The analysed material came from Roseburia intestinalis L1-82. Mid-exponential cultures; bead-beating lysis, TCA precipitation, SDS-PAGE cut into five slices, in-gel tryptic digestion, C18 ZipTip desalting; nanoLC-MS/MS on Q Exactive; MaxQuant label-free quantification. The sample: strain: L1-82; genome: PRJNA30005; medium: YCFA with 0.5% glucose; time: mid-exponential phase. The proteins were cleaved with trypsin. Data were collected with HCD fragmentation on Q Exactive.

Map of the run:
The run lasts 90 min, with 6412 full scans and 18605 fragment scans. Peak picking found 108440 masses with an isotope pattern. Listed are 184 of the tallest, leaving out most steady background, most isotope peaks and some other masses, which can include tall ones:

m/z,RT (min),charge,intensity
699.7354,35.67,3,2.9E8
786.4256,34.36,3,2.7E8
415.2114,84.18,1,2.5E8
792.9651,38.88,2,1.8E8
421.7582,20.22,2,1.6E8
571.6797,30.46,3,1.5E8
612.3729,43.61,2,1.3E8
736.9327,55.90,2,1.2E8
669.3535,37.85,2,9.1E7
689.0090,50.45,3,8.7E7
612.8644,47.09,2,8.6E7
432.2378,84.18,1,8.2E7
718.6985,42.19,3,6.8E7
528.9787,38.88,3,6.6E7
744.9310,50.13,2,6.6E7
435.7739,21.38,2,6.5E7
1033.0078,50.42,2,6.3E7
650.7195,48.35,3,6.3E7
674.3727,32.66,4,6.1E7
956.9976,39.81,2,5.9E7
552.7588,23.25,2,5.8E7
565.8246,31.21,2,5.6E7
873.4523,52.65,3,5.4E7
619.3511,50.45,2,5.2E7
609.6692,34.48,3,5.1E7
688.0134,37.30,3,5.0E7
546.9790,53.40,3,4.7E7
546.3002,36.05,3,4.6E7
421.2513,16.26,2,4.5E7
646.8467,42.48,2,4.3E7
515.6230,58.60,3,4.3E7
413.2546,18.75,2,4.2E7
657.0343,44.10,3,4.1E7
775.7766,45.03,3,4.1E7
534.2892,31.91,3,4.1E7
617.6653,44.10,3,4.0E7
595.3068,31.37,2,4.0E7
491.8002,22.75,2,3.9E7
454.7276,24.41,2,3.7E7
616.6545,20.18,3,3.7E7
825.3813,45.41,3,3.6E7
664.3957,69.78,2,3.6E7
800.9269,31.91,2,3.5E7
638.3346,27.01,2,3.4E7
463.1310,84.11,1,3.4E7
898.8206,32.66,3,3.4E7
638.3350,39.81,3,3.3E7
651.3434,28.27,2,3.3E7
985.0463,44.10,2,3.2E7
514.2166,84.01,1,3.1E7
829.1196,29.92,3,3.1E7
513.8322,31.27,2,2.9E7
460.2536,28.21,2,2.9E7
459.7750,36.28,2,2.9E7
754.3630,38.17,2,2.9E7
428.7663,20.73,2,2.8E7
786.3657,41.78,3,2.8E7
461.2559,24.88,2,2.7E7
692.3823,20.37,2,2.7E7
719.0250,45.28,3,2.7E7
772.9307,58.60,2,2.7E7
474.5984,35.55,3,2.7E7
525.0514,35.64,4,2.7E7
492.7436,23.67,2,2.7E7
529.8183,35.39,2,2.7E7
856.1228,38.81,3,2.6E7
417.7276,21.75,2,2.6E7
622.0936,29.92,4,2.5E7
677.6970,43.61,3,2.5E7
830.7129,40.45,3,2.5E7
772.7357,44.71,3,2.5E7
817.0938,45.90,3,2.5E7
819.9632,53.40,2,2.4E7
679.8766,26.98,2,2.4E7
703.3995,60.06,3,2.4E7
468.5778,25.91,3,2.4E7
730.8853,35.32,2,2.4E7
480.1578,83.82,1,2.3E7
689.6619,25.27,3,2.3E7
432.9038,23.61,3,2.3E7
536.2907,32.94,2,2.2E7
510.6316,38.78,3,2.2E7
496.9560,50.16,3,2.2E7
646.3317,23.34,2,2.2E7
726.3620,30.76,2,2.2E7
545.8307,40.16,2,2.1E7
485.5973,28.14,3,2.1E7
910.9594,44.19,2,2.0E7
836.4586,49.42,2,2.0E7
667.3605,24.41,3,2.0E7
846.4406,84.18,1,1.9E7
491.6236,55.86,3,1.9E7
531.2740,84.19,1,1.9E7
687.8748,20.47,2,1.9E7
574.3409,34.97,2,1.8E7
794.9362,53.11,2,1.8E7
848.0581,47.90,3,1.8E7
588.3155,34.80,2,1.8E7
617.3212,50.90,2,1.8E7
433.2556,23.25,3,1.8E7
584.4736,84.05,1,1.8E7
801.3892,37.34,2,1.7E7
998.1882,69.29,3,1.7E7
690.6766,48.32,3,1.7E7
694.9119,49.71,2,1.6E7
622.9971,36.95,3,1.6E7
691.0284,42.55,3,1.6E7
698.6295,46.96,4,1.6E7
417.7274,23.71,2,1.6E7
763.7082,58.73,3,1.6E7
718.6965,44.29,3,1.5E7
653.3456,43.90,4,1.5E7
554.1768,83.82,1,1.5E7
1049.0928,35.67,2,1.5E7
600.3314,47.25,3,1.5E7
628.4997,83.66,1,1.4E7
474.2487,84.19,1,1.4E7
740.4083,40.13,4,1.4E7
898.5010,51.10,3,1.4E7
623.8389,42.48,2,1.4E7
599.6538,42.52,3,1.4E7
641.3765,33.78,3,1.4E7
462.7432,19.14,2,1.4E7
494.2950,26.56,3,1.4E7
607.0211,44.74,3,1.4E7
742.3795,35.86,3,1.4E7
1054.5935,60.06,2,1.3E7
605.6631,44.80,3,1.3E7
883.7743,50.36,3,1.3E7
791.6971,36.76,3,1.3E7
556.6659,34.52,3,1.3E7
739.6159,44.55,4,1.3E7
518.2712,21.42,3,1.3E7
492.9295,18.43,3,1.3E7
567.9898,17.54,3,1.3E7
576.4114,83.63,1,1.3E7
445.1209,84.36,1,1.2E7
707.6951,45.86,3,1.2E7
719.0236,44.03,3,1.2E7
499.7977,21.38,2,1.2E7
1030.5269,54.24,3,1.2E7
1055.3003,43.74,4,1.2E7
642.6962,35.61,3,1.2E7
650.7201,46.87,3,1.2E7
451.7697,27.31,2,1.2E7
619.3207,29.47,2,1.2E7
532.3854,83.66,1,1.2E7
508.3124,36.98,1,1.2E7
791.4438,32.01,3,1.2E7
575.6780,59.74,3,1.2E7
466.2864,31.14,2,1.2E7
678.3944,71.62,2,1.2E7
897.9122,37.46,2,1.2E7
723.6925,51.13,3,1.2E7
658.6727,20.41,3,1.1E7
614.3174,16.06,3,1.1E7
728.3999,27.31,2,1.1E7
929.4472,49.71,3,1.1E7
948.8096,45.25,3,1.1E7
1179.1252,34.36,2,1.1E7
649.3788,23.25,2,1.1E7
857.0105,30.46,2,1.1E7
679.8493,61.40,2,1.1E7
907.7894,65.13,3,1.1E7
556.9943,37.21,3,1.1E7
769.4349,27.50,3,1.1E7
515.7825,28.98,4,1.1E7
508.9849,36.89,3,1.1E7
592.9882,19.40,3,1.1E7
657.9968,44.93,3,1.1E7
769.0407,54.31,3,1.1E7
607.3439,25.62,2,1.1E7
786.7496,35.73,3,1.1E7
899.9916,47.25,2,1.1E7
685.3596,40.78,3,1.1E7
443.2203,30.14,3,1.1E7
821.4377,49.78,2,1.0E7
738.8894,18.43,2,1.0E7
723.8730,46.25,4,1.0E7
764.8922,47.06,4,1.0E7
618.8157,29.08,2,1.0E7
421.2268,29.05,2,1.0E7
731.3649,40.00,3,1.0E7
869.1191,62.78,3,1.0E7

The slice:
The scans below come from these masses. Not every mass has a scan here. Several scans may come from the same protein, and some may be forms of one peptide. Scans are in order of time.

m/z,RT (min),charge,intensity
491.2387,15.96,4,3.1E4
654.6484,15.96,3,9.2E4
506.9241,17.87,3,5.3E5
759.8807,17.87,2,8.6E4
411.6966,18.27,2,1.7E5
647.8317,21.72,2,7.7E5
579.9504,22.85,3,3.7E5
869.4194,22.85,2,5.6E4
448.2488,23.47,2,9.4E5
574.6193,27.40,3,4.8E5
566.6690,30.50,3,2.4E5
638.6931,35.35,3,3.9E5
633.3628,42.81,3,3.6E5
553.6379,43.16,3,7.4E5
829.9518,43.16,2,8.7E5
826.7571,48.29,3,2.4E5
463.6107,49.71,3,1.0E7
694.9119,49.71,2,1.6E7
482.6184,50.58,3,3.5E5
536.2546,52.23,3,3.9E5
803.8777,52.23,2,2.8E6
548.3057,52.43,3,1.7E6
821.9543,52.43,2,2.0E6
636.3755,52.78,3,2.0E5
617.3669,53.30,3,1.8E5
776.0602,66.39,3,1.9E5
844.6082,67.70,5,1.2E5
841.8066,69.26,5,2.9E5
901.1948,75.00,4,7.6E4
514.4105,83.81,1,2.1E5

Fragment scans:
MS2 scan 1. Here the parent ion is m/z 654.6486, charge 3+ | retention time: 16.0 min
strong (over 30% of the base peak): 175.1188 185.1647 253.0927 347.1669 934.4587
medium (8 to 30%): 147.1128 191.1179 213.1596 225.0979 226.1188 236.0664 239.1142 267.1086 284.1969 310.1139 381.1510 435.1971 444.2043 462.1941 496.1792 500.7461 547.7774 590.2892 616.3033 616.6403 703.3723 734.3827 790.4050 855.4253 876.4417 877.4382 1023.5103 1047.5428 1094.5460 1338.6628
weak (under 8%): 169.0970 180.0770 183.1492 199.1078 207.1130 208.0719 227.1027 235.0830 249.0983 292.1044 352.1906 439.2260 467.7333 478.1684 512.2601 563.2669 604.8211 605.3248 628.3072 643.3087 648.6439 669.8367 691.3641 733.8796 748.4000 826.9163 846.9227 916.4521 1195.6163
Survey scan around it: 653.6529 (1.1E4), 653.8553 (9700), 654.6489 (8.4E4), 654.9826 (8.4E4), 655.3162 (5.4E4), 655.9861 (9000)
Peak labels:
175.1188: y1 +R
347.1669: y3 +GD
462.1941: y4 +D
590.2892: y5 +K
703.3723: y6 +L
352.1906: y6^2
790.4050: y7 +S
877.4382: y8 +S
439.2260: y8^2
934.4587: y9 +G
467.7333: y9^2
1047.5428: y10 +L
1338.6628: y13 +GSF
669.8367: y13^2
733.8796: y14^2 +K
826.9163: y16^2 +AD
855.4253: y17^2 +G
616.3033: y18^3 +H
253.0927: b2 +DH
310.1139: b3 +G
381.1510: b4 +A
496.1792: b5 +D
916.4521: y9-H2O
235.0830: b2-H2O
292.1044: b3-H2O
478.1684: b5-H2O
225.0979: a2
648.6439: parent-H2O^3
616.6403: y18^3 13C
Match: DHGADKGSFLGSSLKDGDR
Chance of being right: 99%
Other possibilities: none
Protein: Orotate phosphoribosyltransferase (pyrE, C7G737)

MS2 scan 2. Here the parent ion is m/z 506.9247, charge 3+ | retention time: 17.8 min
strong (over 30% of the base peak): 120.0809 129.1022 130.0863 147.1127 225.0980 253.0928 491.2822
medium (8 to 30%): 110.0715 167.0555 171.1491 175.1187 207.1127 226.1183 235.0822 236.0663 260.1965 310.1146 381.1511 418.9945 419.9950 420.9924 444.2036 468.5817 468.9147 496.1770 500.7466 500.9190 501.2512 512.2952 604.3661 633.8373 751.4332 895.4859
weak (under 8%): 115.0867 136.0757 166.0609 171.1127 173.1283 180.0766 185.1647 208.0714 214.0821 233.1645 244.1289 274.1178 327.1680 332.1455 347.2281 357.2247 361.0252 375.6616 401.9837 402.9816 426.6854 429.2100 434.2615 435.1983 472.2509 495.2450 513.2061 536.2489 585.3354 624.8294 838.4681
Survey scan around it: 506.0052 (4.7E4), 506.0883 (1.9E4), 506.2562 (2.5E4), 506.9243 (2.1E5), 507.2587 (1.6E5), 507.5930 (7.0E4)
Against scan 1, the neutral mass is about 443.17 Da lighter. The peaks in common include scan 1's b2, b3, b4 and b5. Shifted by that mass: scan 1's y5 to 147.1127 (y1 here), y6 to 260.1965 (y2 here), y7 to 347.2281 (y3 here), y8 to 434.2615 (y4 here), y9 to 491.2822 (y5 here).
Peak labels:
147.1127: y1 +K
260.1965: y2 +L
347.2281: y3 +S
434.2615: y4 +S
491.2822: y5 +G
604.3661: y6 +L
751.4332: y7 +F
838.4681: y8 +S
895.4859: y9 +G
512.2952: y10^2 +K
633.8373: y13^2 +GAD
468.5817: y14^3 +H
253.0928: b2 +DH
310.1146: b3 +G
381.1511: b4 +A
496.1770: b5 +D
129.1022: y1-H2O
130.0863: y1-NH3
624.8294: y13-H2O^2
235.0822: b2-H2O
332.1455: b7-H2O^2
375.6616: b8-H2O^2
225.0980: a2
500.9190: parent-H2O^3
501.2512: parent-NH3^3
171.1127: int LG
244.1289: int DK
110.0715: imm(H)
120.0809: imm(F)
468.9147: y14^3 13C
Match: DHGADKGSFLGSSLK
Chance of being right: 99%
Other possibilities: none
Protein: Orotate phosphoribosyltransferase (pyrE, C7G737)

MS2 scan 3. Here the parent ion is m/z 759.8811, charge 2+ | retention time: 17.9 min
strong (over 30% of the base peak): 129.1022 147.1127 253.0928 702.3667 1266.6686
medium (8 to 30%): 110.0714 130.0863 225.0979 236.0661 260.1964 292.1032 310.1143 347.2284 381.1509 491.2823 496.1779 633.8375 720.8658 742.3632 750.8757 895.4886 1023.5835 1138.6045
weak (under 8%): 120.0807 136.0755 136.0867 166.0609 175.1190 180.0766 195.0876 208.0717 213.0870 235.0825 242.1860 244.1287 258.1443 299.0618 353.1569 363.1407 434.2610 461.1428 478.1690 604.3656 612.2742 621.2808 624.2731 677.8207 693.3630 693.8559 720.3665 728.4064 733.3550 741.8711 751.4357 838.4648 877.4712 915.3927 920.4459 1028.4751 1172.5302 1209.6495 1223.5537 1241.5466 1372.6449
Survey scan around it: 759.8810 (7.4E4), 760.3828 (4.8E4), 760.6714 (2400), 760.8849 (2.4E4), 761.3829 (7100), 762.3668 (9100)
The same neutral mass as scan 2, at another charge and at about the same time. Recurring here: scan 2's y3, y4, y5, y6, y7, y8, y9 and y13^2.
Peak labels:
147.1127: y1 +K
260.1964: y2 +L
347.2284: y3 +S
434.2610: y4 +S
491.2823: y5 +G
604.3656: y6 +L
751.4357: y7 +F
838.4648: y8 +S
895.4886: y9 +G
1023.5835: y10 +K
1138.6045: y11 +D
1209.6495: y12 +A
1266.6686: y13 +G
633.8375: y13^2
702.3667: y14^2 +H
253.0928: b2 +DH
310.1143: b3 +G
381.1509: b4 +A
496.1779: b5 +D
624.2731: b6 +K
915.3927: b9 +GSF
1028.4751: b10 +L
1172.5302: b12 +GS
1372.6449: b14 +SL
129.1022: y1-H2O
130.0863: y1-NH3
242.1860: y2-H2O
877.4712: y9-H2O
693.3630: y14-H2O^2
693.8559: y14-NH3^2
235.0825: b2-H2O
292.1032: b3-H2O
363.1407: b4-H2O
478.1690: b5-H2O
1241.5466: b13-H2O
621.2808: b13-H2O^2
677.8207: b14-H2O^2
225.0979: a2
353.1569: a4
750.8757: parent-H2O^2
195.0876: int HG
244.1287: int DK
258.1443: int LGS
110.0714: imm(H)
120.0807: imm(F)
Match: DHGADKGSFLGSSLK
Chance of being right: 99%
Other possibilities: none
Protein: Orotate phosphoribosyltransferase (pyrE, C7G737)

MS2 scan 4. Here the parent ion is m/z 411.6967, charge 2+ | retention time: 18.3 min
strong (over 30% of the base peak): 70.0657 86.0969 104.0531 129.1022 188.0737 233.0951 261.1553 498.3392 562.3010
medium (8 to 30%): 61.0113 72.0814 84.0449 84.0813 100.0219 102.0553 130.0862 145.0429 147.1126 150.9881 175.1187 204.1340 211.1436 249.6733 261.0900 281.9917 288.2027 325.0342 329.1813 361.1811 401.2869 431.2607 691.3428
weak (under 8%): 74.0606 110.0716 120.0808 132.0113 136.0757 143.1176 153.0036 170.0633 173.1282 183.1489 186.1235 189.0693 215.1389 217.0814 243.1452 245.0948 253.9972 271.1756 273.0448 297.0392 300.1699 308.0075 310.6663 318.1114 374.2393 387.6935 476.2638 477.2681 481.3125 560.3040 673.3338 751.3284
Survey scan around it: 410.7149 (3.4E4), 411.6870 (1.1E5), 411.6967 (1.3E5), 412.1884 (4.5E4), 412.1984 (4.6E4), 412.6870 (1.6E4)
Peak labels:
147.1126: y1 +K
204.1340: y2 +G
261.1553: y3 +G
374.2393: y4 +L
431.2607: y5 +G
562.3010: y6 +M
691.3428: y7 +E
261.0900: b2 +ME
129.1022: y1-H2O
130.0862: y1-NH3
186.1235: y2-H2O
243.1452: y3-H2O
673.3338: y7-H2O
233.0951: a2
189.0693: int MG
318.1114: int EMG
84.0449: imm(E-H2O)
84.0813: imm(K-NH3)
86.0969: imm(L/I)
102.0553: imm(E)
104.0531: imm(M)
Match: MEMGLGGK
Chance of being right: 99%
Other possibilities: none
Protein: Orotate phosphoribosyltransferase (pyrE, C7G737)

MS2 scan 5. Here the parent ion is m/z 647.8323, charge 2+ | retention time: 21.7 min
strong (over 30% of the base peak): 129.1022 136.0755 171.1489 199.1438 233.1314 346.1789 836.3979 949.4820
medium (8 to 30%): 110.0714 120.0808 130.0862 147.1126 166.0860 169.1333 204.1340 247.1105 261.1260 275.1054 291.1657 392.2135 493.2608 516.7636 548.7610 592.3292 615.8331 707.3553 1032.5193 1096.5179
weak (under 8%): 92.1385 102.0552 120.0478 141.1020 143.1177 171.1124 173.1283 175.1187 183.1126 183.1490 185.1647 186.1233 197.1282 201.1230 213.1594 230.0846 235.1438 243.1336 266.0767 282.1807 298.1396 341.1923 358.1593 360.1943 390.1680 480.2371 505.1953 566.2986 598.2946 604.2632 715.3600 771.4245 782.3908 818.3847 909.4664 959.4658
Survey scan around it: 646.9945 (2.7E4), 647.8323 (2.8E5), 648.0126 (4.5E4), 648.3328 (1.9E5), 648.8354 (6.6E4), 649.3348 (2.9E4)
Peak labels:
147.1126: y1 +K
204.1340: y2 +G
291.1657: y3 +S
392.2135: y4 +T
493.2608: y5 +T
592.3292: y6 +V
707.3553: y7 +D
836.3979: y8 +E
949.4820: y9 +I
1096.5179: y10 +M(+15.99)
548.7610: y10^2
598.2946: y11^2 +V
199.1438: b2 +VV
346.1789: b3 +M(+15.99)
129.1022: y1-H2O
130.0862: y1-NH3
186.1233: y2-H2O
818.3847: y8-H2O
1032.5193: y10-CH4SO
516.7636: y10-CH4SO^2
566.2986: y11-CH4SO^2
282.1807: b3-CH4SO
171.1489: a2
615.8331: parent-CH4SO^2
173.1283: int VT-CO
183.1126: int VT-H2O
201.1230: int VT
233.1314: int M(+15.99)I-CO
243.1336: int IE
247.1105: int VM(+15.99)
261.1260: int M(+15.99)I
358.1593: int IED
360.1943: int VM(+15.99)I
390.1680: int M(+15.99)IE
505.1953: int M(+15.99)IED
102.0552: imm(E)
Match: VVM(+15.99)IEDVTTSGK
Chance of being right: 99%
Other possibilities: none
Protein: Orotate phosphoribosyltransferase (pyrE, C7G737)

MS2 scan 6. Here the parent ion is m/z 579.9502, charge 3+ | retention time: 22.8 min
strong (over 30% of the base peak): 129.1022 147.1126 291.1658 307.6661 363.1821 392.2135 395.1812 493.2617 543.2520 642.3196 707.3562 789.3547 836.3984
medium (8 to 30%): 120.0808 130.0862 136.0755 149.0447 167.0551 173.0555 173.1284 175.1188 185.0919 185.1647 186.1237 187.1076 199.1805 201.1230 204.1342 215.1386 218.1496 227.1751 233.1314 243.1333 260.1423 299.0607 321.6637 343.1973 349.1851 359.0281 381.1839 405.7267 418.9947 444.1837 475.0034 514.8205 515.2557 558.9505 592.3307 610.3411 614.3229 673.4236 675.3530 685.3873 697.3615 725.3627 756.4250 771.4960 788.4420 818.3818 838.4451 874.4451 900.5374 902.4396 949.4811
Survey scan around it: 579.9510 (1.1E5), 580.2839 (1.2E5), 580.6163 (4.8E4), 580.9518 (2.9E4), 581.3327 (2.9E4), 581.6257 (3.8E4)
Compared with scan 5, the neutral mass is about 443.18 Da heavier. Shared peaks include that scan's y2, y3, y4, y5, y6, y7, y8 and y9. Moved by the same mass: scan 5's b2 to 642.3196 (b6 here), b3 to 789.3547 (b7 here).
Peak labels:
147.1126: y1 +K
204.1342: y2 +G
291.1658: y3 +S
392.2135: y4 +T
493.2617: y5 +T
592.3307: y6 +V
707.3562: y7 +D
836.3984: y8 +E
949.4811: y9 +I
173.0555: b2 +DG
444.1837: b4 +DR
543.2520: b5 +V
642.3196: b6 +V
321.6637: b6^2
789.3547: b7 +M(+15.99)
395.1812: b7^2
902.4396: b8 +I
129.1022: y1-H2O
130.0862: y1-NH3
186.1237: y2-H2O
187.1076: y2-NH3
818.3818: y8-H2O
838.4451: b8-CH4SO
515.2557: a5
614.3229: a6
874.4451: a8
173.1284: int VT-CO
201.1230: int VT
215.1386: int IE-CO
243.1333: int IE
Match: DGDRVVM(+15.99)IEDVTTSGK
Chance of being right: 99%
Other possibilities: none
Protein: Orotate phosphoribosyltransferase (pyrE, C7G737)

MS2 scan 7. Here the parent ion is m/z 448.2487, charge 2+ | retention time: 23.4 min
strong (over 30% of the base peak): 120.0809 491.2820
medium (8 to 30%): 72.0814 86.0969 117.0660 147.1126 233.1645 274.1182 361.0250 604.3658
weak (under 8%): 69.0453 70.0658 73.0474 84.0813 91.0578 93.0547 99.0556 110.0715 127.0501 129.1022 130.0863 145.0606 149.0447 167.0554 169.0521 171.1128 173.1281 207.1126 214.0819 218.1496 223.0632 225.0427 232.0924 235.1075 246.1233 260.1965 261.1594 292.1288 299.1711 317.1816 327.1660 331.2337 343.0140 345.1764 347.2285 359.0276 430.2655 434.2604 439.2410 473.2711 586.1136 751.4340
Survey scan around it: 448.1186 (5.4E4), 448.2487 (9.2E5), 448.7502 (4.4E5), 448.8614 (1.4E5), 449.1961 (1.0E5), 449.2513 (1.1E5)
Relative to scan 3, the neutral mass is about 623.26 Da lighter. The peaks in common include scan 3's y1, y2, y3, y4, y5, y6 and y7. Shifted by that mass: that scan's b9 to 292.1288 (b3 here).
Peak labels:
147.1126: y1 +K
260.1965: y2 +L
347.2285: y3 +S
434.2604: y4 +S
491.2820: y5 +G
604.3658: y6 +L
751.4340: y7 +F
145.0606: b2 +GS
292.1288: b3 +F
129.1022: y1-H2O
130.0863: y1-NH3
473.2711: y5-H2O
127.0501: b2-H2O
274.1182: b3-H2O
117.0660: a2
439.2410: parent-H2O^2
171.1128: int LG
207.1126: int SF-CO
214.0819: int GSS-H2O
232.0924: int GSS
233.1645: int FL-CO
235.1075: int SF
261.1594: int FL
345.1764: int LGSS
84.0813: imm(K-NH3)
86.0969: imm(L/I)
120.0809: imm(F)
Match: GSFLGSSLK
Chance of being right: 99%
Other possibilities: none
Protein: Orotate phosphoribosyltransferase (pyrE, C7G737)

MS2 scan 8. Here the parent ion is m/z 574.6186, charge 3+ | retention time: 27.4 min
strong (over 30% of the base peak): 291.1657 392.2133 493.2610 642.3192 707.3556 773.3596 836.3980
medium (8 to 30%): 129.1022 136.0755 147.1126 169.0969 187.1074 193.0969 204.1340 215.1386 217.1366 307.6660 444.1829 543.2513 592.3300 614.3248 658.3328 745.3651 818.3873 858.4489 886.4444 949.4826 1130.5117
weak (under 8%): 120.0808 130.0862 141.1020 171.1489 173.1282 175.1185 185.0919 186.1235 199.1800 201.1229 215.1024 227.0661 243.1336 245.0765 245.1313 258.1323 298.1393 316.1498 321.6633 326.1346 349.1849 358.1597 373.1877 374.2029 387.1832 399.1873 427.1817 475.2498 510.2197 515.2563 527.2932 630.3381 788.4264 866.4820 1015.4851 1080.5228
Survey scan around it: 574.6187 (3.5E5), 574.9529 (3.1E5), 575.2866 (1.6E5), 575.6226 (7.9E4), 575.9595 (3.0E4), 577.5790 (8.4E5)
Compared with scan 6, the neutral mass is about 15.99 Da lighter. Recurring here: that scan's y2, y3, y4, y5, y6, y7, y8 and y9. Moved by the same mass, divided by the ion's charge: scan 6's b7 to 773.3596, b7^2 to 387.1832, b8 to 886.4444.
Peak labels:
147.1126: y1 +K
204.1340: y2 +G
291.1657: y3 +S
392.2133: y4 +T
493.2610: y5 +T
592.3300: y6 +V
707.3556: y7 +D
836.3980: y8 +E
949.4826: y9 +I
475.2498: y9^2
1080.5228: y10 +M
444.1829: b4
543.2513: b5 +V
642.3192: b6 +V
321.6633: b6^2
773.3596: b7 +M
387.1832: b7^2
886.4444: b8 +I
1015.4851: b9 +E
1130.5117: b10 +D
129.1022: y1-H2O
130.0862: y1-NH3
186.1235: y2-H2O
187.1074: y2-NH3
374.2029: y4-H2O
818.3873: y8-H2O
515.2563: a5
614.3248: a6
745.3651: a7
858.4489: a8
173.1282: int VT-CO
201.1229: int VT
215.1024: int DV
215.1386: int IE-CO
217.1366: int MI-CO
227.0661: int ED-H2O
243.1336: int IE
245.0765: int ED
245.1313: int MI
298.1393: int DVT-H2O
316.1498: int DVT
358.1597: int IED
Match: DGDRVVMIEDVTTSGK
Chance of being right: 99%
Other possibilities: none
Protein: Orotate phosphoribosyltransferase (pyrE, C7G737)

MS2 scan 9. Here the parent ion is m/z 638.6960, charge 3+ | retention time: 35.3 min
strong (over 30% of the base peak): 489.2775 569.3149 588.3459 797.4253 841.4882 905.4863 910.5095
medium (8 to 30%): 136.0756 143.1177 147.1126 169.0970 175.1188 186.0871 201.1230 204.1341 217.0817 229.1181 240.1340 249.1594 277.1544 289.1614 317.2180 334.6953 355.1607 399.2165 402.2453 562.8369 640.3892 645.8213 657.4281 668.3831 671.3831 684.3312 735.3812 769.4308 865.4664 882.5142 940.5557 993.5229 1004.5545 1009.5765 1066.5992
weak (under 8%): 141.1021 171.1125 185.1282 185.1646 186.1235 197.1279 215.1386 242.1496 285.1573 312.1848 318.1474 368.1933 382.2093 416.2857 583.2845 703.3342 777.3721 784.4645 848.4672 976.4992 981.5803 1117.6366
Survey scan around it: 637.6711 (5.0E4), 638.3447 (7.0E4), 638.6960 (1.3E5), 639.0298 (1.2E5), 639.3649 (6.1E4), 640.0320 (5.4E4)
Peak labels:
175.1188: y1 +R
289.1614: y2 +N
402.2453: y3 +L
489.2775: y4 +S
588.3459: y5 +V
735.3812: y6 +M(+15.99)
368.1933: y6^2
848.4672: y7 +L
905.4863: y8 +G
1004.5545: y9 +V
1117.6366: y10 +I
569.3149: b6
285.1573: b6^2
668.3831: b7 +V
334.6953: b7^2
797.4253: b8 +E
399.2165: b8^2
910.5095: b9 +I
1009.5765: b10 +V
1066.5992: b11 +G
671.3831: y6-CH4SO
784.4645: y7-CH4SO
841.4882: y8-CH4SO
940.5557: y9-CH4SO
640.3892: a7
769.4308: a8
882.5142: a9
981.5803: a10
143.1177: int GL-CO
171.1125: int GL
186.0871: int AN
201.1230: int SL
229.1181: int VE
318.1474: int GLM(+15.99)
Match: VRGAANVEIVGLM(+15.99)VSLNR
Chance of being right: 99%
Other possibilities: none
Protein: Orotate phosphoribosyltransferase (pyrE, C7G737)

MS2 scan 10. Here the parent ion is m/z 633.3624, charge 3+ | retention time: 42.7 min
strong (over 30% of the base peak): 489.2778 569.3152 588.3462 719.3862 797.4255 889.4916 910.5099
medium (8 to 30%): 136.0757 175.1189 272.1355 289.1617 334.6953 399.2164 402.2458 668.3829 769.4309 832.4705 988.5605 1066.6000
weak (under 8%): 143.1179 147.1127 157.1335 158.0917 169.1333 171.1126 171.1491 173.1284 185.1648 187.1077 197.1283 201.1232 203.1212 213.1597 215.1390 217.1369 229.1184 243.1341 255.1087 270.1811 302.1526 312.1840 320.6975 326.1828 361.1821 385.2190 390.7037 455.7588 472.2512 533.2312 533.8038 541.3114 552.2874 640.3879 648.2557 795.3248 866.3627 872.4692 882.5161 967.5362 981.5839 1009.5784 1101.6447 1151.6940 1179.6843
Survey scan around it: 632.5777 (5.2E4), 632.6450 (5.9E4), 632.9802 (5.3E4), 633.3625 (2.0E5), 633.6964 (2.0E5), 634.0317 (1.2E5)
Compared with scan 9, this peptide measures about 16.00 Da lighter. Shared peaks include scan 9's b9, b10, b11, y1, y2, y3, y4 and y5. Moved by the same mass: scan 9's y6 to 719.3862, y7 to 832.4705, y8 to 889.4916, y9 to 988.5605, y10 to 1101.6447.
Peak labels:
175.1189: y1 +R
289.1617: y2 +N
402.2458: y3 +L
489.2778: y4 +S
588.3462: y5 +V
719.3862: y6 +M
832.4705: y7 +L
889.4916: y8 +G
988.5605: y9 +V
1101.6447: y10 +I
569.3152: b6
668.3829: b7 +V
334.6953: b7^2
797.4255: b8 +E
399.2164: b8^2
910.5099: b9 +I
455.7588: b9^2
1009.5784: b10 +V
1066.6000: b11 +G
533.8038: b11^2
1179.6843: b12 +L
158.0917: y1-NH3
272.1355: y2-NH3
385.2190: y3-NH3
472.2512: y4-NH3
872.4692: y8-NH3
552.2874: b6-NH3
326.1828: b7-NH3^2
390.7037: b8-NH3^2
640.3879: a7
769.4309: a8
882.5161: a9
981.5839: a10
1151.6940: a12
143.1179: int GL-CO
171.1126: int GL
173.1284: int SL-CO
185.1648: int IV-CO
187.1077: int VS
201.1232: int SL
213.1597: int IV
215.1390: int EI-CO
229.1184: int VE
243.1341: int EI
270.1811: int IVG
302.1526: int GLM
Match: VRGAANVEIVGLMVSLNR
Chance of being right: 99%
Other possibilities: none
Protein: Orotate phosphoribosyltransferase (pyrE, C7G737)

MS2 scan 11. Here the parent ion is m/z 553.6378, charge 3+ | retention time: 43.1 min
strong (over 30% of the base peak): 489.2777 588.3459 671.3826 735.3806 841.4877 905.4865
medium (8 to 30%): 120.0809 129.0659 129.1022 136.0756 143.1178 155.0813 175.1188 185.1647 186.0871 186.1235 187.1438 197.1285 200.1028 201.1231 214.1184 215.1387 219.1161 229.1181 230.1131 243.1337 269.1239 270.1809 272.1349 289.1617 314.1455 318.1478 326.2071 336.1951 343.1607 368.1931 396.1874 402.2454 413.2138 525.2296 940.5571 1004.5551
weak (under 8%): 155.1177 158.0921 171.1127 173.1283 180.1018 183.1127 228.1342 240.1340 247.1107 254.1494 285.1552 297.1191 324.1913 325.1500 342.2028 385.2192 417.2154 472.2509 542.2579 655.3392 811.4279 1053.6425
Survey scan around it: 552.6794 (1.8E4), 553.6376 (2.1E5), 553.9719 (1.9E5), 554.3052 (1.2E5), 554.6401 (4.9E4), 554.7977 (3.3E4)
Relative to scan 9, this peptide measures about 255.17 Da lighter. Recurring here: that scan's y2, y3, y4, y5, y6, y6^2, y8 and y9. Moved by the same mass: that scan's b6 to 314.1455 (b4 here), b7 to 413.2138 (b5 here), b8 to 542.2579 (b6 here), b9 to 655.3392 (b7 here), b11 to 811.4279 (b9 here).
Peak labels:
175.1188: y1 +R
289.1617: y2 +N
402.2454: y3 +L
489.2777: y4 +S
588.3459: y5 +V
735.3806: y6 +M(+15.99)
368.1931: y6^2
905.4865: y8 +GL
1004.5551: y9 +V
129.0659: b2 +GA
200.1028: b3 +A
314.1455: b4 +N
413.2138: b5 +V
542.2579: b6 +E
655.3392: b7 +I
811.4279: b9 +VG
158.0921: y1-NH3
272.1349: y2-NH3
385.2192: y3-NH3
472.2509: y4-NH3
671.3826: y6-CH4SO
336.1951: y6-CH4SO^2
841.4877: y8-CH4SO
940.5571: y9-CH4SO
1053.6425: y10-CH4SO
297.1191: b4-NH3
396.1874: b5-NH3
525.2296: b6-NH3
143.1178: int GL-CO
171.1127: int GL
173.1283: int SL-CO
183.1127: int SL-H2O
186.0871: int AN
186.1235: int NV-CO
201.1231: int SL
214.1184: int NV
215.1387: int EI-CO
219.1161: int M(+15.99)V-CO
228.1342: int LN
229.1181: int VE
243.1337: int EI
247.1107: int M(+15.99)V
270.1809: int IVG
285.1552: int ANV
318.1478: int GLM(+15.99)
324.1913: int VEI-H2O
325.1500: int NVE-H2O
342.2028: int VEI
343.1607: int NVE
417.2154: int VGLM(+15.99)
Match: GAANVEIVGLM(+15.99)VSLNR
Chance of being right: 99%
Other possibilities: none
Protein: Orotate phosphoribosyltransferase (pyrE, C7G737)

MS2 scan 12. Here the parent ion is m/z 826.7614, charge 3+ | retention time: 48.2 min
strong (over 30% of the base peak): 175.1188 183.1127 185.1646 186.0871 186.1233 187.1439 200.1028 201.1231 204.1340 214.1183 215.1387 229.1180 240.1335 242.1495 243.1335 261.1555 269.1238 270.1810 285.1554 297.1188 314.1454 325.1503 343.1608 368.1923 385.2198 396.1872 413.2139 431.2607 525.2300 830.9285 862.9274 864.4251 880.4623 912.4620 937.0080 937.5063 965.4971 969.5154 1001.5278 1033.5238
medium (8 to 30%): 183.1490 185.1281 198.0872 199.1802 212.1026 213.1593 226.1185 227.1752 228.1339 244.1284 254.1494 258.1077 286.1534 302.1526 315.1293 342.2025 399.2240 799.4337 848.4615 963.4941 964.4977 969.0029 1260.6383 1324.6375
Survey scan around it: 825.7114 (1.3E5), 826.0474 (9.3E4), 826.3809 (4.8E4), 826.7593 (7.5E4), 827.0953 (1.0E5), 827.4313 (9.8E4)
Against scan 11, this peptide measures about 819.37 Da heavier. Recurring here: scan 11's b3, b4 and b5.
Peak labels:
204.1340: y2 +GK
261.1555: y3 +G
431.2607: y5 +GL
1324.6375: y12
862.9274: y16^2
912.4620: y17^2 +V
969.0029: y18^2 +I
1033.5238: y19^2 +E
200.1028: b3 +GAA
314.1454: b4 +N
413.2139: b5 +V
186.1233: y2-H2O
244.1284: y3-NH3
1260.6383: y12-CH4SO
830.9285: y16-CH4SO^2
880.4623: y17-CH4SO^2
937.0080: y18-CH4SO^2
1001.5278: y19-CH4SO^2
297.1188: b4-NH3
396.1872: b5-NH3
525.2300: b6-NH3
286.1534: a4
385.2198: a5
228.1339: int GLG
270.1810: int IVG
285.1554: int ANV
302.1526: int GLM
325.1503: int NVE-H2O
342.2025: int VEI
343.1608: int NVE
399.2240: int EIVG
937.5063: y18-CH4SO^2 13C
Match: GAANVEIVGLMVSLNRM(+15.99)EM(+15.99)GLGGK
Chance of being right: 75%
Other possibilities: GAANVEIVGLM(+15.99)VSLNRMEM(+15.99)GLGGK (prob. 5%); GAANVEIVGLM(+15.99)VSLNRM(+15.99)EMGLGGK (prob. 5%)
The fragments leave the site open.
Protein: Orotate phosphoribosyltransferase (pyrE, C7G737)

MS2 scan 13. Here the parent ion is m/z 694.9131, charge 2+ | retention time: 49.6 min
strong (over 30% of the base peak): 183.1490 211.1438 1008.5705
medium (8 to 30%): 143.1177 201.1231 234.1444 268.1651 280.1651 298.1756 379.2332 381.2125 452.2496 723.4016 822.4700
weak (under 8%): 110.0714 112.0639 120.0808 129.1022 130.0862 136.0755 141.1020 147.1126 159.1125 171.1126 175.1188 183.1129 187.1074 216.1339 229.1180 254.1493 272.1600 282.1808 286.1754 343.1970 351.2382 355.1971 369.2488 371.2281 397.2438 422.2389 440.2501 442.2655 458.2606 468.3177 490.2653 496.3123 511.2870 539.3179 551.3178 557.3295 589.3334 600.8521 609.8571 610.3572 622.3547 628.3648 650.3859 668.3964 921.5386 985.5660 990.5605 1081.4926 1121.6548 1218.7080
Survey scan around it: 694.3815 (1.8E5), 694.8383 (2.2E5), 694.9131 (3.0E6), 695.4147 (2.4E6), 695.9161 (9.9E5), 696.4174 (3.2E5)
Peak labels:
147.1126: y1 +K
234.1444: y2 +S
381.2125: y3 +F
452.2496: y4 +A
551.3178: y5 +V
622.3547: y6 +A
723.4016: y7 +T
822.4700: y8 +V
921.5386: y9 +V
1008.5705: y10 +S
1121.6548: y11 +I
1218.7080: y12 +P
609.8571: y12^2
171.1126: b2 +GI
268.1651: b3 +P
129.1022: y1-H2O
130.0862: y1-NH3
216.1339: y2-H2O
990.5605: y10-H2O
600.8521: y12-H2O^2
143.1177: a2
159.1125: int SV-CO
183.1129: int IS-H2O
183.1490: int IP-CO
187.1074: int SV
201.1231: int IS
211.1438: int IP
254.1493: int VTA-H2O
272.1600: int VTA
280.1651: int PIS-H2O
286.1754: int SVV
298.1756: int PIS
343.1970: int TAVA
371.2281: int VVTA
397.2438: int PISV
496.3123: int PISVV
120.0808: imm(F)
610.3572: y12^2 13C
Match: GIPISVVTAVAFSK
Chance of being right: 99%
Other possibilities: none
Protein: Orotate phosphoribosyltransferase (pyrE, C7G737)

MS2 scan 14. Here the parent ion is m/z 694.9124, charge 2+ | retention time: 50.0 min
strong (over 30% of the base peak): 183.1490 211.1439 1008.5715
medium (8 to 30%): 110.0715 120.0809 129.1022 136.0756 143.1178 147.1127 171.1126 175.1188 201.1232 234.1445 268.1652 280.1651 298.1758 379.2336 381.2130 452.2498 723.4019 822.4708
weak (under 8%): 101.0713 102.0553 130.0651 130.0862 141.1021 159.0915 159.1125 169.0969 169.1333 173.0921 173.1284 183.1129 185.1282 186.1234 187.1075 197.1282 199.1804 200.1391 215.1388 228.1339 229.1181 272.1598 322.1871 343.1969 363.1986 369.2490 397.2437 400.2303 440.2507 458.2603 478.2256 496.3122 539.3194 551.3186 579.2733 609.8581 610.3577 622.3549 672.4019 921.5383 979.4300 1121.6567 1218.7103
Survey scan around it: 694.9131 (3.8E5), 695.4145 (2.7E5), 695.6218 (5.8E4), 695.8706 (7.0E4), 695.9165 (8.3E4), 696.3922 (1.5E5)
Same precursor as scan 13 and at about the same time. Shared peaks include scan 13's y6, y7, y8, y9, y10, y11, y12 and y12^2.
Peak labels:
147.1127: y1 +K
234.1445: y2 +S
381.2130: y3 +F
452.2498: y4 +A
551.3186: y5 +V
622.3549: y6 +A
723.4019: y7 +T
822.4708: y8 +V
921.5383: y9 +V
1008.5715: y10 +S
1121.6567: y11 +I
1218.7103: y12 +P
609.8581: y12^2
171.1126: b2 +GI
268.1652: b3 +P
129.1022: y1-H2O
130.0862: y1-NH3
363.1986: y3-H2O
143.1178: a2
272.1598: int VTA
280.1651: int PIS-H2O
298.1758: int PIS
343.1969: int TAVA
397.2437: int PISV
496.3122: int PISVV
120.0809: imm(F)
610.3577: y12^2 13C
Match: GIPISVVTAVAFSK
Chance of being right: 99%
Other possibilities: none
Protein: Orotate phosphoribosyltransferase (pyrE, C7G737)

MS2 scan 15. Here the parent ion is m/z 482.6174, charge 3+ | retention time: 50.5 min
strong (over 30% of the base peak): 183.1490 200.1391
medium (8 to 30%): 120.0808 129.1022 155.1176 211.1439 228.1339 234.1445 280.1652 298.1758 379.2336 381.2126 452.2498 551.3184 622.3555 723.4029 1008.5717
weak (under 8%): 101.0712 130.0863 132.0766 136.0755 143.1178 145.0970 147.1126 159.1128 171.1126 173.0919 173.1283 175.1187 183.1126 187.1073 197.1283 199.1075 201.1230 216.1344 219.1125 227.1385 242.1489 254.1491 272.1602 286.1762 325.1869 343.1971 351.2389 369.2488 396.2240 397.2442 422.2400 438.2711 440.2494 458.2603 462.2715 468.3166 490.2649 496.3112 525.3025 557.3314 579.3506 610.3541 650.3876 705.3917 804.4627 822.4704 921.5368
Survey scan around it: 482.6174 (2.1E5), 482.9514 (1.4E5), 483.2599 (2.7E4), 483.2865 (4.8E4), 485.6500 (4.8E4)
Relative to scan 13, this peptide measures about 57.02 Da heavier. Recurring here: that scan's y3, y4, y5, y6, y7, y8, y9 and y10. Shifted by that mass: that scan's b2 to 228.1339, b3 to 325.1869.
Peak labels:
147.1126: y1 +K
234.1445: y2 +S
381.2126: y3 +F
452.2498: y4 +A
551.3184: y5 +V
622.3555: y6 +A
723.4029: y7 +T
822.4704: y8 +V
921.5368: y9 +V
1008.5717: y10 +S
228.1339: b2 +(+57.02)-GI
325.1869: b3 +P
438.2711: b4 +I
525.3025: b5 +S
129.1022: y1-H2O
130.0863: y1-NH3
216.1344: y2-H2O
705.3917: y7-H2O
804.4627: y8-H2O
200.1391: a2
143.1178: int AV-CO
145.0970: int TA-CO
159.1128: int SV-CO
171.1126: int AV
173.0919: int TA
173.1283: int IS-CO
183.1126: int IS-H2O
183.1490: int IP-CO
187.1073: int SV
201.1230: int IS
211.1439: int IP
219.1125: int AF
242.1489: int AVA
254.1491: int VTA-H2O
272.1602: int VTA
280.1652: int PIS-H2O
286.1762: int SVV
298.1758: int PIS
343.1971: int TAVA
397.2442: int PISV
496.3112: int PISVV
120.0808: imm(F)
Match: (+57.02)-GIPISVVTAVAFSK
Chance of being right: 70%
Other possibilities: none
Protein: Orotate phosphoribosyltransferase (pyrE, C7G737), if the peptide is right

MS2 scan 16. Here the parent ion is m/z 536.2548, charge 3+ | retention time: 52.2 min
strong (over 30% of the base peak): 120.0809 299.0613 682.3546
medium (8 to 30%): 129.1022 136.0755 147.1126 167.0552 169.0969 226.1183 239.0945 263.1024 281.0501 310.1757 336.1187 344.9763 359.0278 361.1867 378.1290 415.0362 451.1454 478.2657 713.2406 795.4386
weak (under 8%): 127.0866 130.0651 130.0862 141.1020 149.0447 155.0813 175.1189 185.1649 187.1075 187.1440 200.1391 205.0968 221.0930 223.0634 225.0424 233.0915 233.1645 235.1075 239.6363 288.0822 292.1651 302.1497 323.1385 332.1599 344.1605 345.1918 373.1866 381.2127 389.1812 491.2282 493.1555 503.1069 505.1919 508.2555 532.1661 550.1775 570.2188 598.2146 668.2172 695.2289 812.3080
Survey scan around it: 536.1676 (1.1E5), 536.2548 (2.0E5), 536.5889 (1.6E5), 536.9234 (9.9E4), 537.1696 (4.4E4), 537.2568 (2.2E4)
Peak labels:
147.1126: y1 +K
310.1757: y2 +Y
381.2127: y3 +A
478.2657: y4 +P
239.6363: y4^2
682.3546: y6 +FG
795.4386: y7 +L
221.0930: b2 +YG
336.1187: b3 +D
451.1454: b4 +D
598.2146: b5 +F
713.2406: b6 +D
812.3080: b7 +V
129.1022: y1-H2O
130.0862: y1-NH3
292.1651: y2-H2O
695.2289: b6-H2O
570.2188: a5
226.1183: int GPA
288.0822: int GDD
302.1497: int FGP
332.1599: int PAY
373.1866: int FGPA
378.1290: int DDF
389.1812: int GPAY
493.1555: int DDFD
120.0809: imm(F)
136.0755: imm(Y)
Match: YGDDFDVLFGPAYK
Chance of being right: 99%
Other possibilities: none
Protein: Orotate phosphoribosyltransferase (pyrE, C7G737)

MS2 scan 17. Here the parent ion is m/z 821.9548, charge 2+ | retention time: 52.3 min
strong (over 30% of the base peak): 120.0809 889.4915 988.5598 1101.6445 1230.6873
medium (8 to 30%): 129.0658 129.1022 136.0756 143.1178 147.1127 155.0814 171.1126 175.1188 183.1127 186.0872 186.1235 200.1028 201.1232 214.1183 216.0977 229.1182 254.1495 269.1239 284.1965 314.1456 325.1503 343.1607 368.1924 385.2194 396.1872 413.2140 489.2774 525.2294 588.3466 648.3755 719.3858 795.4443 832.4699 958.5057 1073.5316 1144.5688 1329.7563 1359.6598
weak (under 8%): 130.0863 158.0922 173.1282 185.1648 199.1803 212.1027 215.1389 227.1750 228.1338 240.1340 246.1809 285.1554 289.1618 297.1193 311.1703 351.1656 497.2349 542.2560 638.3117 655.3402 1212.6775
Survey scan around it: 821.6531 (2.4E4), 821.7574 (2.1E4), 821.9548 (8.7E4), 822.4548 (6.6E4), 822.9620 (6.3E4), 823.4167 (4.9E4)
Relative to scan 11, the neutral mass is about 16.00 Da lighter. Recurring here: scan 11's b4, b5, b6, b7, y1, y2, y4 and y5. Moved by the same mass: scan 11's y6 to 719.3858, y8 to 889.4915, y9 to 988.5598.
Peak labels:
175.1188: y1 +R
289.1618: y2 +N
489.2774: y4 +SL
588.3466: y5 +V
719.3858: y6 +M
832.4699: y7 +L
889.4915: y8 +G
988.5598: y9 +V
1101.6445: y10 +I
1230.6873: y11 +E
1329.7563: y12 +V
129.0658: b2 +GA
200.1028: b3 +A
314.1456: b4 +N
413.2140: b5 +V
542.2560: b6 +E
655.3402: b7 +I
158.0922: y1-NH3
385.2194: y3-NH3
1212.6775: y11-H2O
297.1193: b4-NH3
396.1872: b5-NH3
525.2294: b6-NH3
638.3117: b7-NH3
143.1178: int GL-CO
171.1126: int GL
173.1282: int SL-CO
183.1127: int SL-H2O
186.0872: int AN
186.1235: int NV-CO
201.1232: int SL
214.1183: int NV
228.1338: int LN
229.1182: int VE
285.1554: int ANV
325.1503: int NVE-H2O
343.1607: int NVE
Match: GAANVEIVGLMVSLNR
Chance of being right: 99%
Other possibilities: none
Protein: Orotate phosphoribosyltransferase (pyrE, C7G737)

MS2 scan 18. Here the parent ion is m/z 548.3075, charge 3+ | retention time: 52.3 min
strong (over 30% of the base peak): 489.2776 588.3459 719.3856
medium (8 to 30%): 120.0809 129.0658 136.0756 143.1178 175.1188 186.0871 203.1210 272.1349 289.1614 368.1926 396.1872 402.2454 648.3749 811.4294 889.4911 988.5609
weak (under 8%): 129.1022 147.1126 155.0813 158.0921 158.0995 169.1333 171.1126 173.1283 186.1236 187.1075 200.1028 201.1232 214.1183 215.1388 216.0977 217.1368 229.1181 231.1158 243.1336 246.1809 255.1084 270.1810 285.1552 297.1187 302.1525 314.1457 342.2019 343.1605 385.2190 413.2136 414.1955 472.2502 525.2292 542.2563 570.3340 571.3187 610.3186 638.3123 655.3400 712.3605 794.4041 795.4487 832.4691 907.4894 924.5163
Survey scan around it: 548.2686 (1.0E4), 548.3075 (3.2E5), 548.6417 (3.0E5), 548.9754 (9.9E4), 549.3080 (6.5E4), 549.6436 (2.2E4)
Same neutral mass as scan 17, at another charge and at about the same time. The peaks in common include scan 17's y1, y2, y4, y5, y6, y7, y8 and y9.
Peak labels:
175.1188: y1 +R
289.1614: y2 +N
402.2454: y3 +L
489.2776: y4 +S
588.3459: y5 +V
719.3856: y6 +M
832.4691: y7 +L
889.4911: y8 +G
988.5609: y9 +V
129.0658: b2 +GA
200.1028: b3 +A
314.1457: b4 +N
413.2136: b5 +V
542.2563: b6 +E
655.3400: b7 +I
811.4294: b9 +VG
924.5163: b10 +L
158.0921: y1-NH3
272.1349: y2-NH3
385.2190: y3-NH3
472.2502: y4-NH3
570.3340: y5-H2O
571.3187: y5-NH3
297.1187: b4-NH3
396.1872: b5-NH3
525.2292: b6-NH3
638.3123: b7-NH3
794.4041: b9-NH3
907.4894: b10-NH3
143.1178: int GL-CO
171.1126: int GL
173.1283: int SL-CO
186.0871: int AN
186.1236: int NV-CO
187.1075: int VS
201.1232: int SL
203.1210: int MV-CO
214.1183: int NV
215.1388: int EI-CO
229.1181: int VE
231.1158: int MV
243.1336: int EI
270.1810: int IVG
285.1552: int ANV
302.1525: int GLM
342.2019: int VEI
343.1605: int NVE
414.1955: int ANVE
Match: GAANVEIVGLMVSLNR
Chance of being right: 99%
Other possibilities: none
Protein: Orotate phosphoribosyltransferase (pyrE, C7G737)

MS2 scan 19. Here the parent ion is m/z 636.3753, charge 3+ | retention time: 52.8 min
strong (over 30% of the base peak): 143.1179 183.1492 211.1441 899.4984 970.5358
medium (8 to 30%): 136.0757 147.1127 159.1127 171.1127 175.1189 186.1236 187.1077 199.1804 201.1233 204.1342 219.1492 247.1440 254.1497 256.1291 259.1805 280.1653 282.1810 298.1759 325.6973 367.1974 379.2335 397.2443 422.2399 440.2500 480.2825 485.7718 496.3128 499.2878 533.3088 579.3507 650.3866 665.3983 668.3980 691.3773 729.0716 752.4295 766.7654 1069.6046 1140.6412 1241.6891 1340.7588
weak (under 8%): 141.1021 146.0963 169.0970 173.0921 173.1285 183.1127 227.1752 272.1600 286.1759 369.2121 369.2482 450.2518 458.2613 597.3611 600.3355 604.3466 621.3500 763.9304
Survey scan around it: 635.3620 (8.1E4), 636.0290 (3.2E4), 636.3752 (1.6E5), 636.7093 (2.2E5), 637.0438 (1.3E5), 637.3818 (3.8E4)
Compared with scan 13, this peptide measures about 518.29 Da heavier. Shared peaks include scan 13's b2 and y1. Shifted by that mass: that scan's y2 to 752.4295 (y6 here), y3 to 899.4984 (y7 here), y4 to 970.5358 (y8 here), y5 to 1069.6046 (y9 here), y6 to 1140.6412 (y10 here).
Peak labels:
147.1127: y1 +K
204.1342: y2 +G
367.1974: y3 +Y
480.2825: y4 +L
665.3983: y5 +K(+57.02)
752.4295: y6 +S
899.4984: y7 +F
450.2518: y7^2
970.5358: y8 +A
485.7718: y8^2
1069.6046: y9 +V
1140.6412: y10 +A
1241.6891: y11 +T
621.3500: y11^2
1340.7588: y12 +V
763.9304: y14^2 +SV
171.1127: b2 +GI
186.1236: y2-H2O
187.1077: y2-NH3
143.1179: a2
254.1497: int VTA-H2O
272.1600: int VTA
280.1653: int PIS-H2O
286.1759: int SVV
298.1759: int PIS
397.2443: int PISV
496.3128: int PISVV
533.3088: int FSK(+57.02)L
597.3611: int PISVVT
136.0757: imm(Y)
Match: GIPISVVTAVAFSK(+57.02)LYGK
Chance of being right: 90%
Other possibilities: none
Protein: Orotate phosphoribosyltransferase (pyrE, C7G737)

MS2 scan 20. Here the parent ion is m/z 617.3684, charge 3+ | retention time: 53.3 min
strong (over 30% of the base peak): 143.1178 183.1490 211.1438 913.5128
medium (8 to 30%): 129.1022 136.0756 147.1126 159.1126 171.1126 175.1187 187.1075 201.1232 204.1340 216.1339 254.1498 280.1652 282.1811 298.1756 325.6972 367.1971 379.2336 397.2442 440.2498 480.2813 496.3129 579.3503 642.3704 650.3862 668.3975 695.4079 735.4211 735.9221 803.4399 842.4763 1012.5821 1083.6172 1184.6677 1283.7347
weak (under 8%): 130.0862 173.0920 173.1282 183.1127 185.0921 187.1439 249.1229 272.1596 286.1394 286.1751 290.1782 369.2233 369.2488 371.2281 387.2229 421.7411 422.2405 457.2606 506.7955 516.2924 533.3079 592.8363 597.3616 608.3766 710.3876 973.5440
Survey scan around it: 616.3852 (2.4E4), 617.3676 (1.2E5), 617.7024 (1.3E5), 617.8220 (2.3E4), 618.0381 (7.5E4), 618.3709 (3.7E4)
Relative to scan 19, the neutral mass is about 57.02 Da lighter. Shared peaks include that scan's b2, y1, y2, y3 and y4. Shifted by that mass, divided by the ion's charge: that scan's y5 to 608.3766, y6 to 695.4079, y7 to 842.4763, y7^2 to 421.7411, y8 to 913.5128.
Peak labels:
147.1126: y1 +K
204.1340: y2 +G
367.1971: y3 +Y
480.2813: y4 +L
608.3766: y5 +K
695.4079: y6 +S
842.4763: y7 +F
421.7411: y7^2
913.5128: y8 +A
457.2606: y8^2
1012.5821: y9 +V
506.7955: y9^2
1083.6172: y10 +A
1184.6677: y11 +T
592.8363: y11^2
1283.7347: y12 +V
642.3704: y12^2
735.4211: y14^2 +SV
171.1126: b2 +GI
129.1022: y1-H2O
130.0862: y1-NH3
187.1075: y2-NH3
533.3079: y10-H2O^2
143.1178: a2
173.0920: int TA
173.1282: int IS-CO
183.1127: int IS-H2O
183.1490: int IP-CO
201.1232: int IS
211.1438: int IP
216.1339: int SK
254.1498: int VTA-H2O
272.1596: int VTA
280.1652: int PIS-H2O
286.1751: int SVV
298.1756: int PIS
371.2281: int VVTA
387.2229: int SVVT
397.2442: int PISV
496.3129: int PISVV
597.3616: int PISVVT
136.0756: imm(Y)
735.9221: y14^2 13C
Match: GIPISVVTAVAFSKLYGK
Chance of being right: 99%
Other possibilities: none
Protein: Orotate phosphoribosyltransferase (pyrE, C7G737)

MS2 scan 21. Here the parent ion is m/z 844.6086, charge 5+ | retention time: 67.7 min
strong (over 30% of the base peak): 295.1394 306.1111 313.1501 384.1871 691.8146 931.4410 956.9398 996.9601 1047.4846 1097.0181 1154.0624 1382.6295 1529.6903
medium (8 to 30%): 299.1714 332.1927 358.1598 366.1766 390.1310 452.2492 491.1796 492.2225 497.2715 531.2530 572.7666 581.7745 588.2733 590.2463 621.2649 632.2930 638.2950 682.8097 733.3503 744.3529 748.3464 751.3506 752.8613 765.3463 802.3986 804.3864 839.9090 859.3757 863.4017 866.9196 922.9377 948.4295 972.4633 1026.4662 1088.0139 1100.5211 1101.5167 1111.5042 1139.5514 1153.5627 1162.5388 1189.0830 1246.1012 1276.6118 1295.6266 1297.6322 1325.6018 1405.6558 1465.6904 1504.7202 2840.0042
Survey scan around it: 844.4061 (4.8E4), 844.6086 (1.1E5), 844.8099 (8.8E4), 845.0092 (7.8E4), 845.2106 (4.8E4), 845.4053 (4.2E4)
Peak labels:
332.1927: y3 +QGK
492.2225: y4 +C(+57.02)
621.2649: y5 +E
863.4017: y7 +NK
1026.4662: y8 +Y
1139.5514: y9 +L
1276.6118: y10 +H
1405.6558: y11 +E
1504.7202: y12 +V
752.8613: y12^2
802.3986: y13^2 +V
866.9196: y14^2 +E
931.4410: y15^2 +E
996.9601: y16^2 +M
1047.4846: y17^2 +T
1097.0181: y18^2 +V
1153.5627: y19^2 +I
1189.0830: y20^2 +A
1246.1012: y21^2 +N
306.1111: b3 +M(+15.99)SA
531.2530: b9^2
1162.5388: b10 +T
581.7745: b10^2
1325.6018: b11 +Y
1382.6295: b12 +G
691.8146: b12^2
1529.6903: b13 +F
765.3463: b13^2
956.9398: b17^2
366.1766: y6-H2O^2
744.3529: y12-NH3^2
1088.0139: y18-H2O^2
572.7666: b10-H2O^2
682.8097: b12-H2O^2
1465.6904: b13-CH4SO
948.4295: b17-NH3^2
295.1394: int PTN-H2O
299.1714: int NAI
313.1501: int PTN
358.1598: int LDE
384.1871: int PTNA
390.1310: int MEE
491.1796: int TMEE
497.2715: int PTNAI
1154.0624: y19^2 13C
Match: M(+15.99)SALDEIRETYGFPTNAIVTMEEVVEHLYNKEC(+57.02)QGK as its M+1 isotope
Chance of being right: 99%
Other possibilities: none
Protein: Orotate phosphoribosyltransferase (pyrE, C7G737)

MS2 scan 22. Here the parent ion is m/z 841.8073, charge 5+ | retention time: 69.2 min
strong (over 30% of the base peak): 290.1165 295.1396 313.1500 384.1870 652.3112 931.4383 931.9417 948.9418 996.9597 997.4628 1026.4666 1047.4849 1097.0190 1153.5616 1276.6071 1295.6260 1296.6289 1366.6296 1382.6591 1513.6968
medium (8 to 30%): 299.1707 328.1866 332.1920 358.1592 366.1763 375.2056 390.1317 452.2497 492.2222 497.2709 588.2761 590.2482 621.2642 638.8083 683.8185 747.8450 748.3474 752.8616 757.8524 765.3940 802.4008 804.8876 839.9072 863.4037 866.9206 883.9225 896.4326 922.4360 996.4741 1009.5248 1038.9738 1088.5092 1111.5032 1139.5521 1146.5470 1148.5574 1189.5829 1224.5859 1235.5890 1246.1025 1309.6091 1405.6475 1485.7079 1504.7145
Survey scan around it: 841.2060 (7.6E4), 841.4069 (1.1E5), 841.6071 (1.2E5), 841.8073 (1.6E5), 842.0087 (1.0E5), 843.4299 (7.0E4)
Peak labels:
332.1920: y3 +QGK
492.2222: y4 +C(+57.02)
621.2642: y5 +E
863.4037: y7 +NK
1026.4666: y8 +Y
1139.5521: y9 +L
1276.6071: y10 +H
638.8083: y10^2
1405.6475: y11 +E
1504.7145: y12 +V
752.8616: y12^2
802.4008: y13^2 +V
866.9206: y14^2 +E
931.4383: y15^2 +E
996.9597: y16^2 +M
1047.4849: y17^2 +T
1097.0190: y18^2 +V
1153.5616: y19^2 +I
1246.1025: y21^2 +NA
1296.6289: y22^2 +T
290.1165: b3 +MSA
1146.5470: b10
1309.6091: b11 +Y
1366.6296: b12 +G
683.8185: b12^2
1513.6968: b13 +F
948.9418: b17^2
1235.5890: b22^2
366.1763: y6-H2O^2
922.4360: y15-H2O^2
1038.9738: y17-NH3^2
1088.5092: y18-NH3^2
748.3474: b13-H2O^2
996.4741: b18-H2O^2
1485.7079: a13
295.1396: int PTN-H2O
299.1707: int NAI
313.1500: int PTN
328.1866: int EVV
358.1592: int LDE
384.1870: int PTNA
390.1317: int MEE
497.2709: int PTNAI
931.9417: y15^2 13C
997.4628: y16^2 13C
Match: MSALDEIRETYGFPTNAIVTMEEVVEHLYNKEC(+57.02)QGK as its M+3 isotope
Chance of being right: 99%
Other possibilities: none
Protein: Orotate phosphoribosyltransferase (pyrE, C7G737)

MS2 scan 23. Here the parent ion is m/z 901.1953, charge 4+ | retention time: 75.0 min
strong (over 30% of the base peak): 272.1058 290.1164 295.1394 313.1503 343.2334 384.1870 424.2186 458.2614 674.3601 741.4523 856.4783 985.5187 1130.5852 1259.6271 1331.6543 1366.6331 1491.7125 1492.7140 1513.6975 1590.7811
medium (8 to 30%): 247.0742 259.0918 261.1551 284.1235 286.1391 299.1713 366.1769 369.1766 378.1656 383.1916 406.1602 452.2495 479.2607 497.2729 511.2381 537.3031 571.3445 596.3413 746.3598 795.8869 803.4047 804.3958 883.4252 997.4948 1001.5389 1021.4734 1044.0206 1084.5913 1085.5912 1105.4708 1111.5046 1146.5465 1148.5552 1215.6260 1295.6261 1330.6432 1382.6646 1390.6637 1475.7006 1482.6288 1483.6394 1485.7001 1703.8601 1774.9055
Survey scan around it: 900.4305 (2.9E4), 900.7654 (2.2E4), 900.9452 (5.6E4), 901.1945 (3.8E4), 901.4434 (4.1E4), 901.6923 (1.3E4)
Peak labels:
261.1551: y2 +NK
424.2186: y3 +Y
537.3031: y4 +L
674.3601: y5 +H
803.4047: y6 +E
1001.5389: y8 +VV
1130.5852: y9 +E
1259.6271: y10 +E
1390.6637: y11 +M
1491.7125: y12 +T
746.3598: y12^2
1590.7811: y13 +V
795.8869: y13^2
1703.8601: y14 +I
1774.9055: y15 +A
1044.0206: y18^2 +PTN
290.1164: b3 +MSA
1146.5465: b10
1366.6331: b12 +YG
1513.6975: b13 +F
272.1058: b3-H2O
1485.7001: a13
295.1394: int PTN-H2O
299.1713: int NAI
313.1503: int PTN
366.1769: int VEH
384.1870: int PTNA
479.2607: int VEHL
497.2729: int PTNAI
596.3413: int PTNAIV
1492.7140: y12 13C
Match: MSALDEIRETYGFPTNAIVTMEEVVEHLYNK as its M+2 isotope
Chance of being right: 98%
Other possibilities: none
Protein: Orotate phosphoribosyltransferase (pyrE, C7G737)

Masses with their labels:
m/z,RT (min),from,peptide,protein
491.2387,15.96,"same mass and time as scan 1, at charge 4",DHGADKGSFLGSSLKDGDR,pyrE
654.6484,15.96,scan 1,DHGADKGSFLGSSLKDGDR,pyrE
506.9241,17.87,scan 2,DHGADKGSFLGSSLK,pyrE
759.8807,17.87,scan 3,DHGADKGSFLGSSLK,pyrE
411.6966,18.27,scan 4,MEMGLGGK,pyrE
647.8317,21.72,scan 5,VVM(+15.99)IEDVTTSGK,pyrE
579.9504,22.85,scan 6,DGDRVVM(+15.99)IEDVTTSGK,pyrE
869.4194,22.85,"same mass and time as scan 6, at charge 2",DGDRVVM(+15.99)IEDVTTSGK,pyrE
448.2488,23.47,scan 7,GSFLGSSLK,pyrE
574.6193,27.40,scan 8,DGDRVVMIEDVTTSGK,pyrE
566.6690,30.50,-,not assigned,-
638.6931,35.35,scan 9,VRGAANVEIVGLM(+15.99)VSLNR,pyrE
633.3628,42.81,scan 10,VRGAANVEIVGLMVSLNR,pyrE
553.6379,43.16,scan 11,GAANVEIVGLM(+15.99)VSLNR,pyrE
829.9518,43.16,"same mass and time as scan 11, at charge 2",GAANVEIVGLM(+15.99)VSLNR,pyrE
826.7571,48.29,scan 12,GAANVEIVGLMVSLNRM(+15.99)EM(+15.99)GLGGK (site uncertain),pyrE
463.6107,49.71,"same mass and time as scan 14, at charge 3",GIPISVVTAVAFSK,pyrE
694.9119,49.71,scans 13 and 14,GIPISVVTAVAFSK,pyrE
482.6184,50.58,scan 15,(+57.02)-GIPISVVTAVAFSK (uncertain),"pyrE, if the peptide is right"
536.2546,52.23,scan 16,YGDDFDVLFGPAYK,pyrE
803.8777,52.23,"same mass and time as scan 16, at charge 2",YGDDFDVLFGPAYK,pyrE
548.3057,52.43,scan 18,GAANVEIVGLMVSLNR,pyrE
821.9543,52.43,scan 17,GAANVEIVGLMVSLNR,pyrE
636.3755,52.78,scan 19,GIPISVVTAVAFSK(+57.02)LYGK,pyrE
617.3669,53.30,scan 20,GIPISVVTAVAFSKLYGK,pyrE
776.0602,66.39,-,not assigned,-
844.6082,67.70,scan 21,M(+15.99)SALDEIRETYGFPTNAIVTMEEVVEHLYNKEC(+57.02)QGK as its M+1 isotope,pyrE
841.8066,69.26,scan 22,MSALDEIRETYGFPTNAIVTMEEVVEHLYNKEC(+57.02)QGK as its M+3 isotope,pyrE
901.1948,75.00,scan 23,MSALDEIRETYGFPTNAIVTMEEVVEHLYNK as its M+2 isotope,pyrE
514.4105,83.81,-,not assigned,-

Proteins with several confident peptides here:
- Scans 1, 2, 3, 4, 5, 6, 7, 8, 9, 10, 11, 12, 13, 14, 16, 17, 18, 19, 20, 21, 22 and 23: 14 peptides of Orotate phosphoribosyltransferase (pyrE, C7G737). These scans cover residues 97-128, 141-171 and 180-241 of its 262 residues. Scan 15 may belong here too.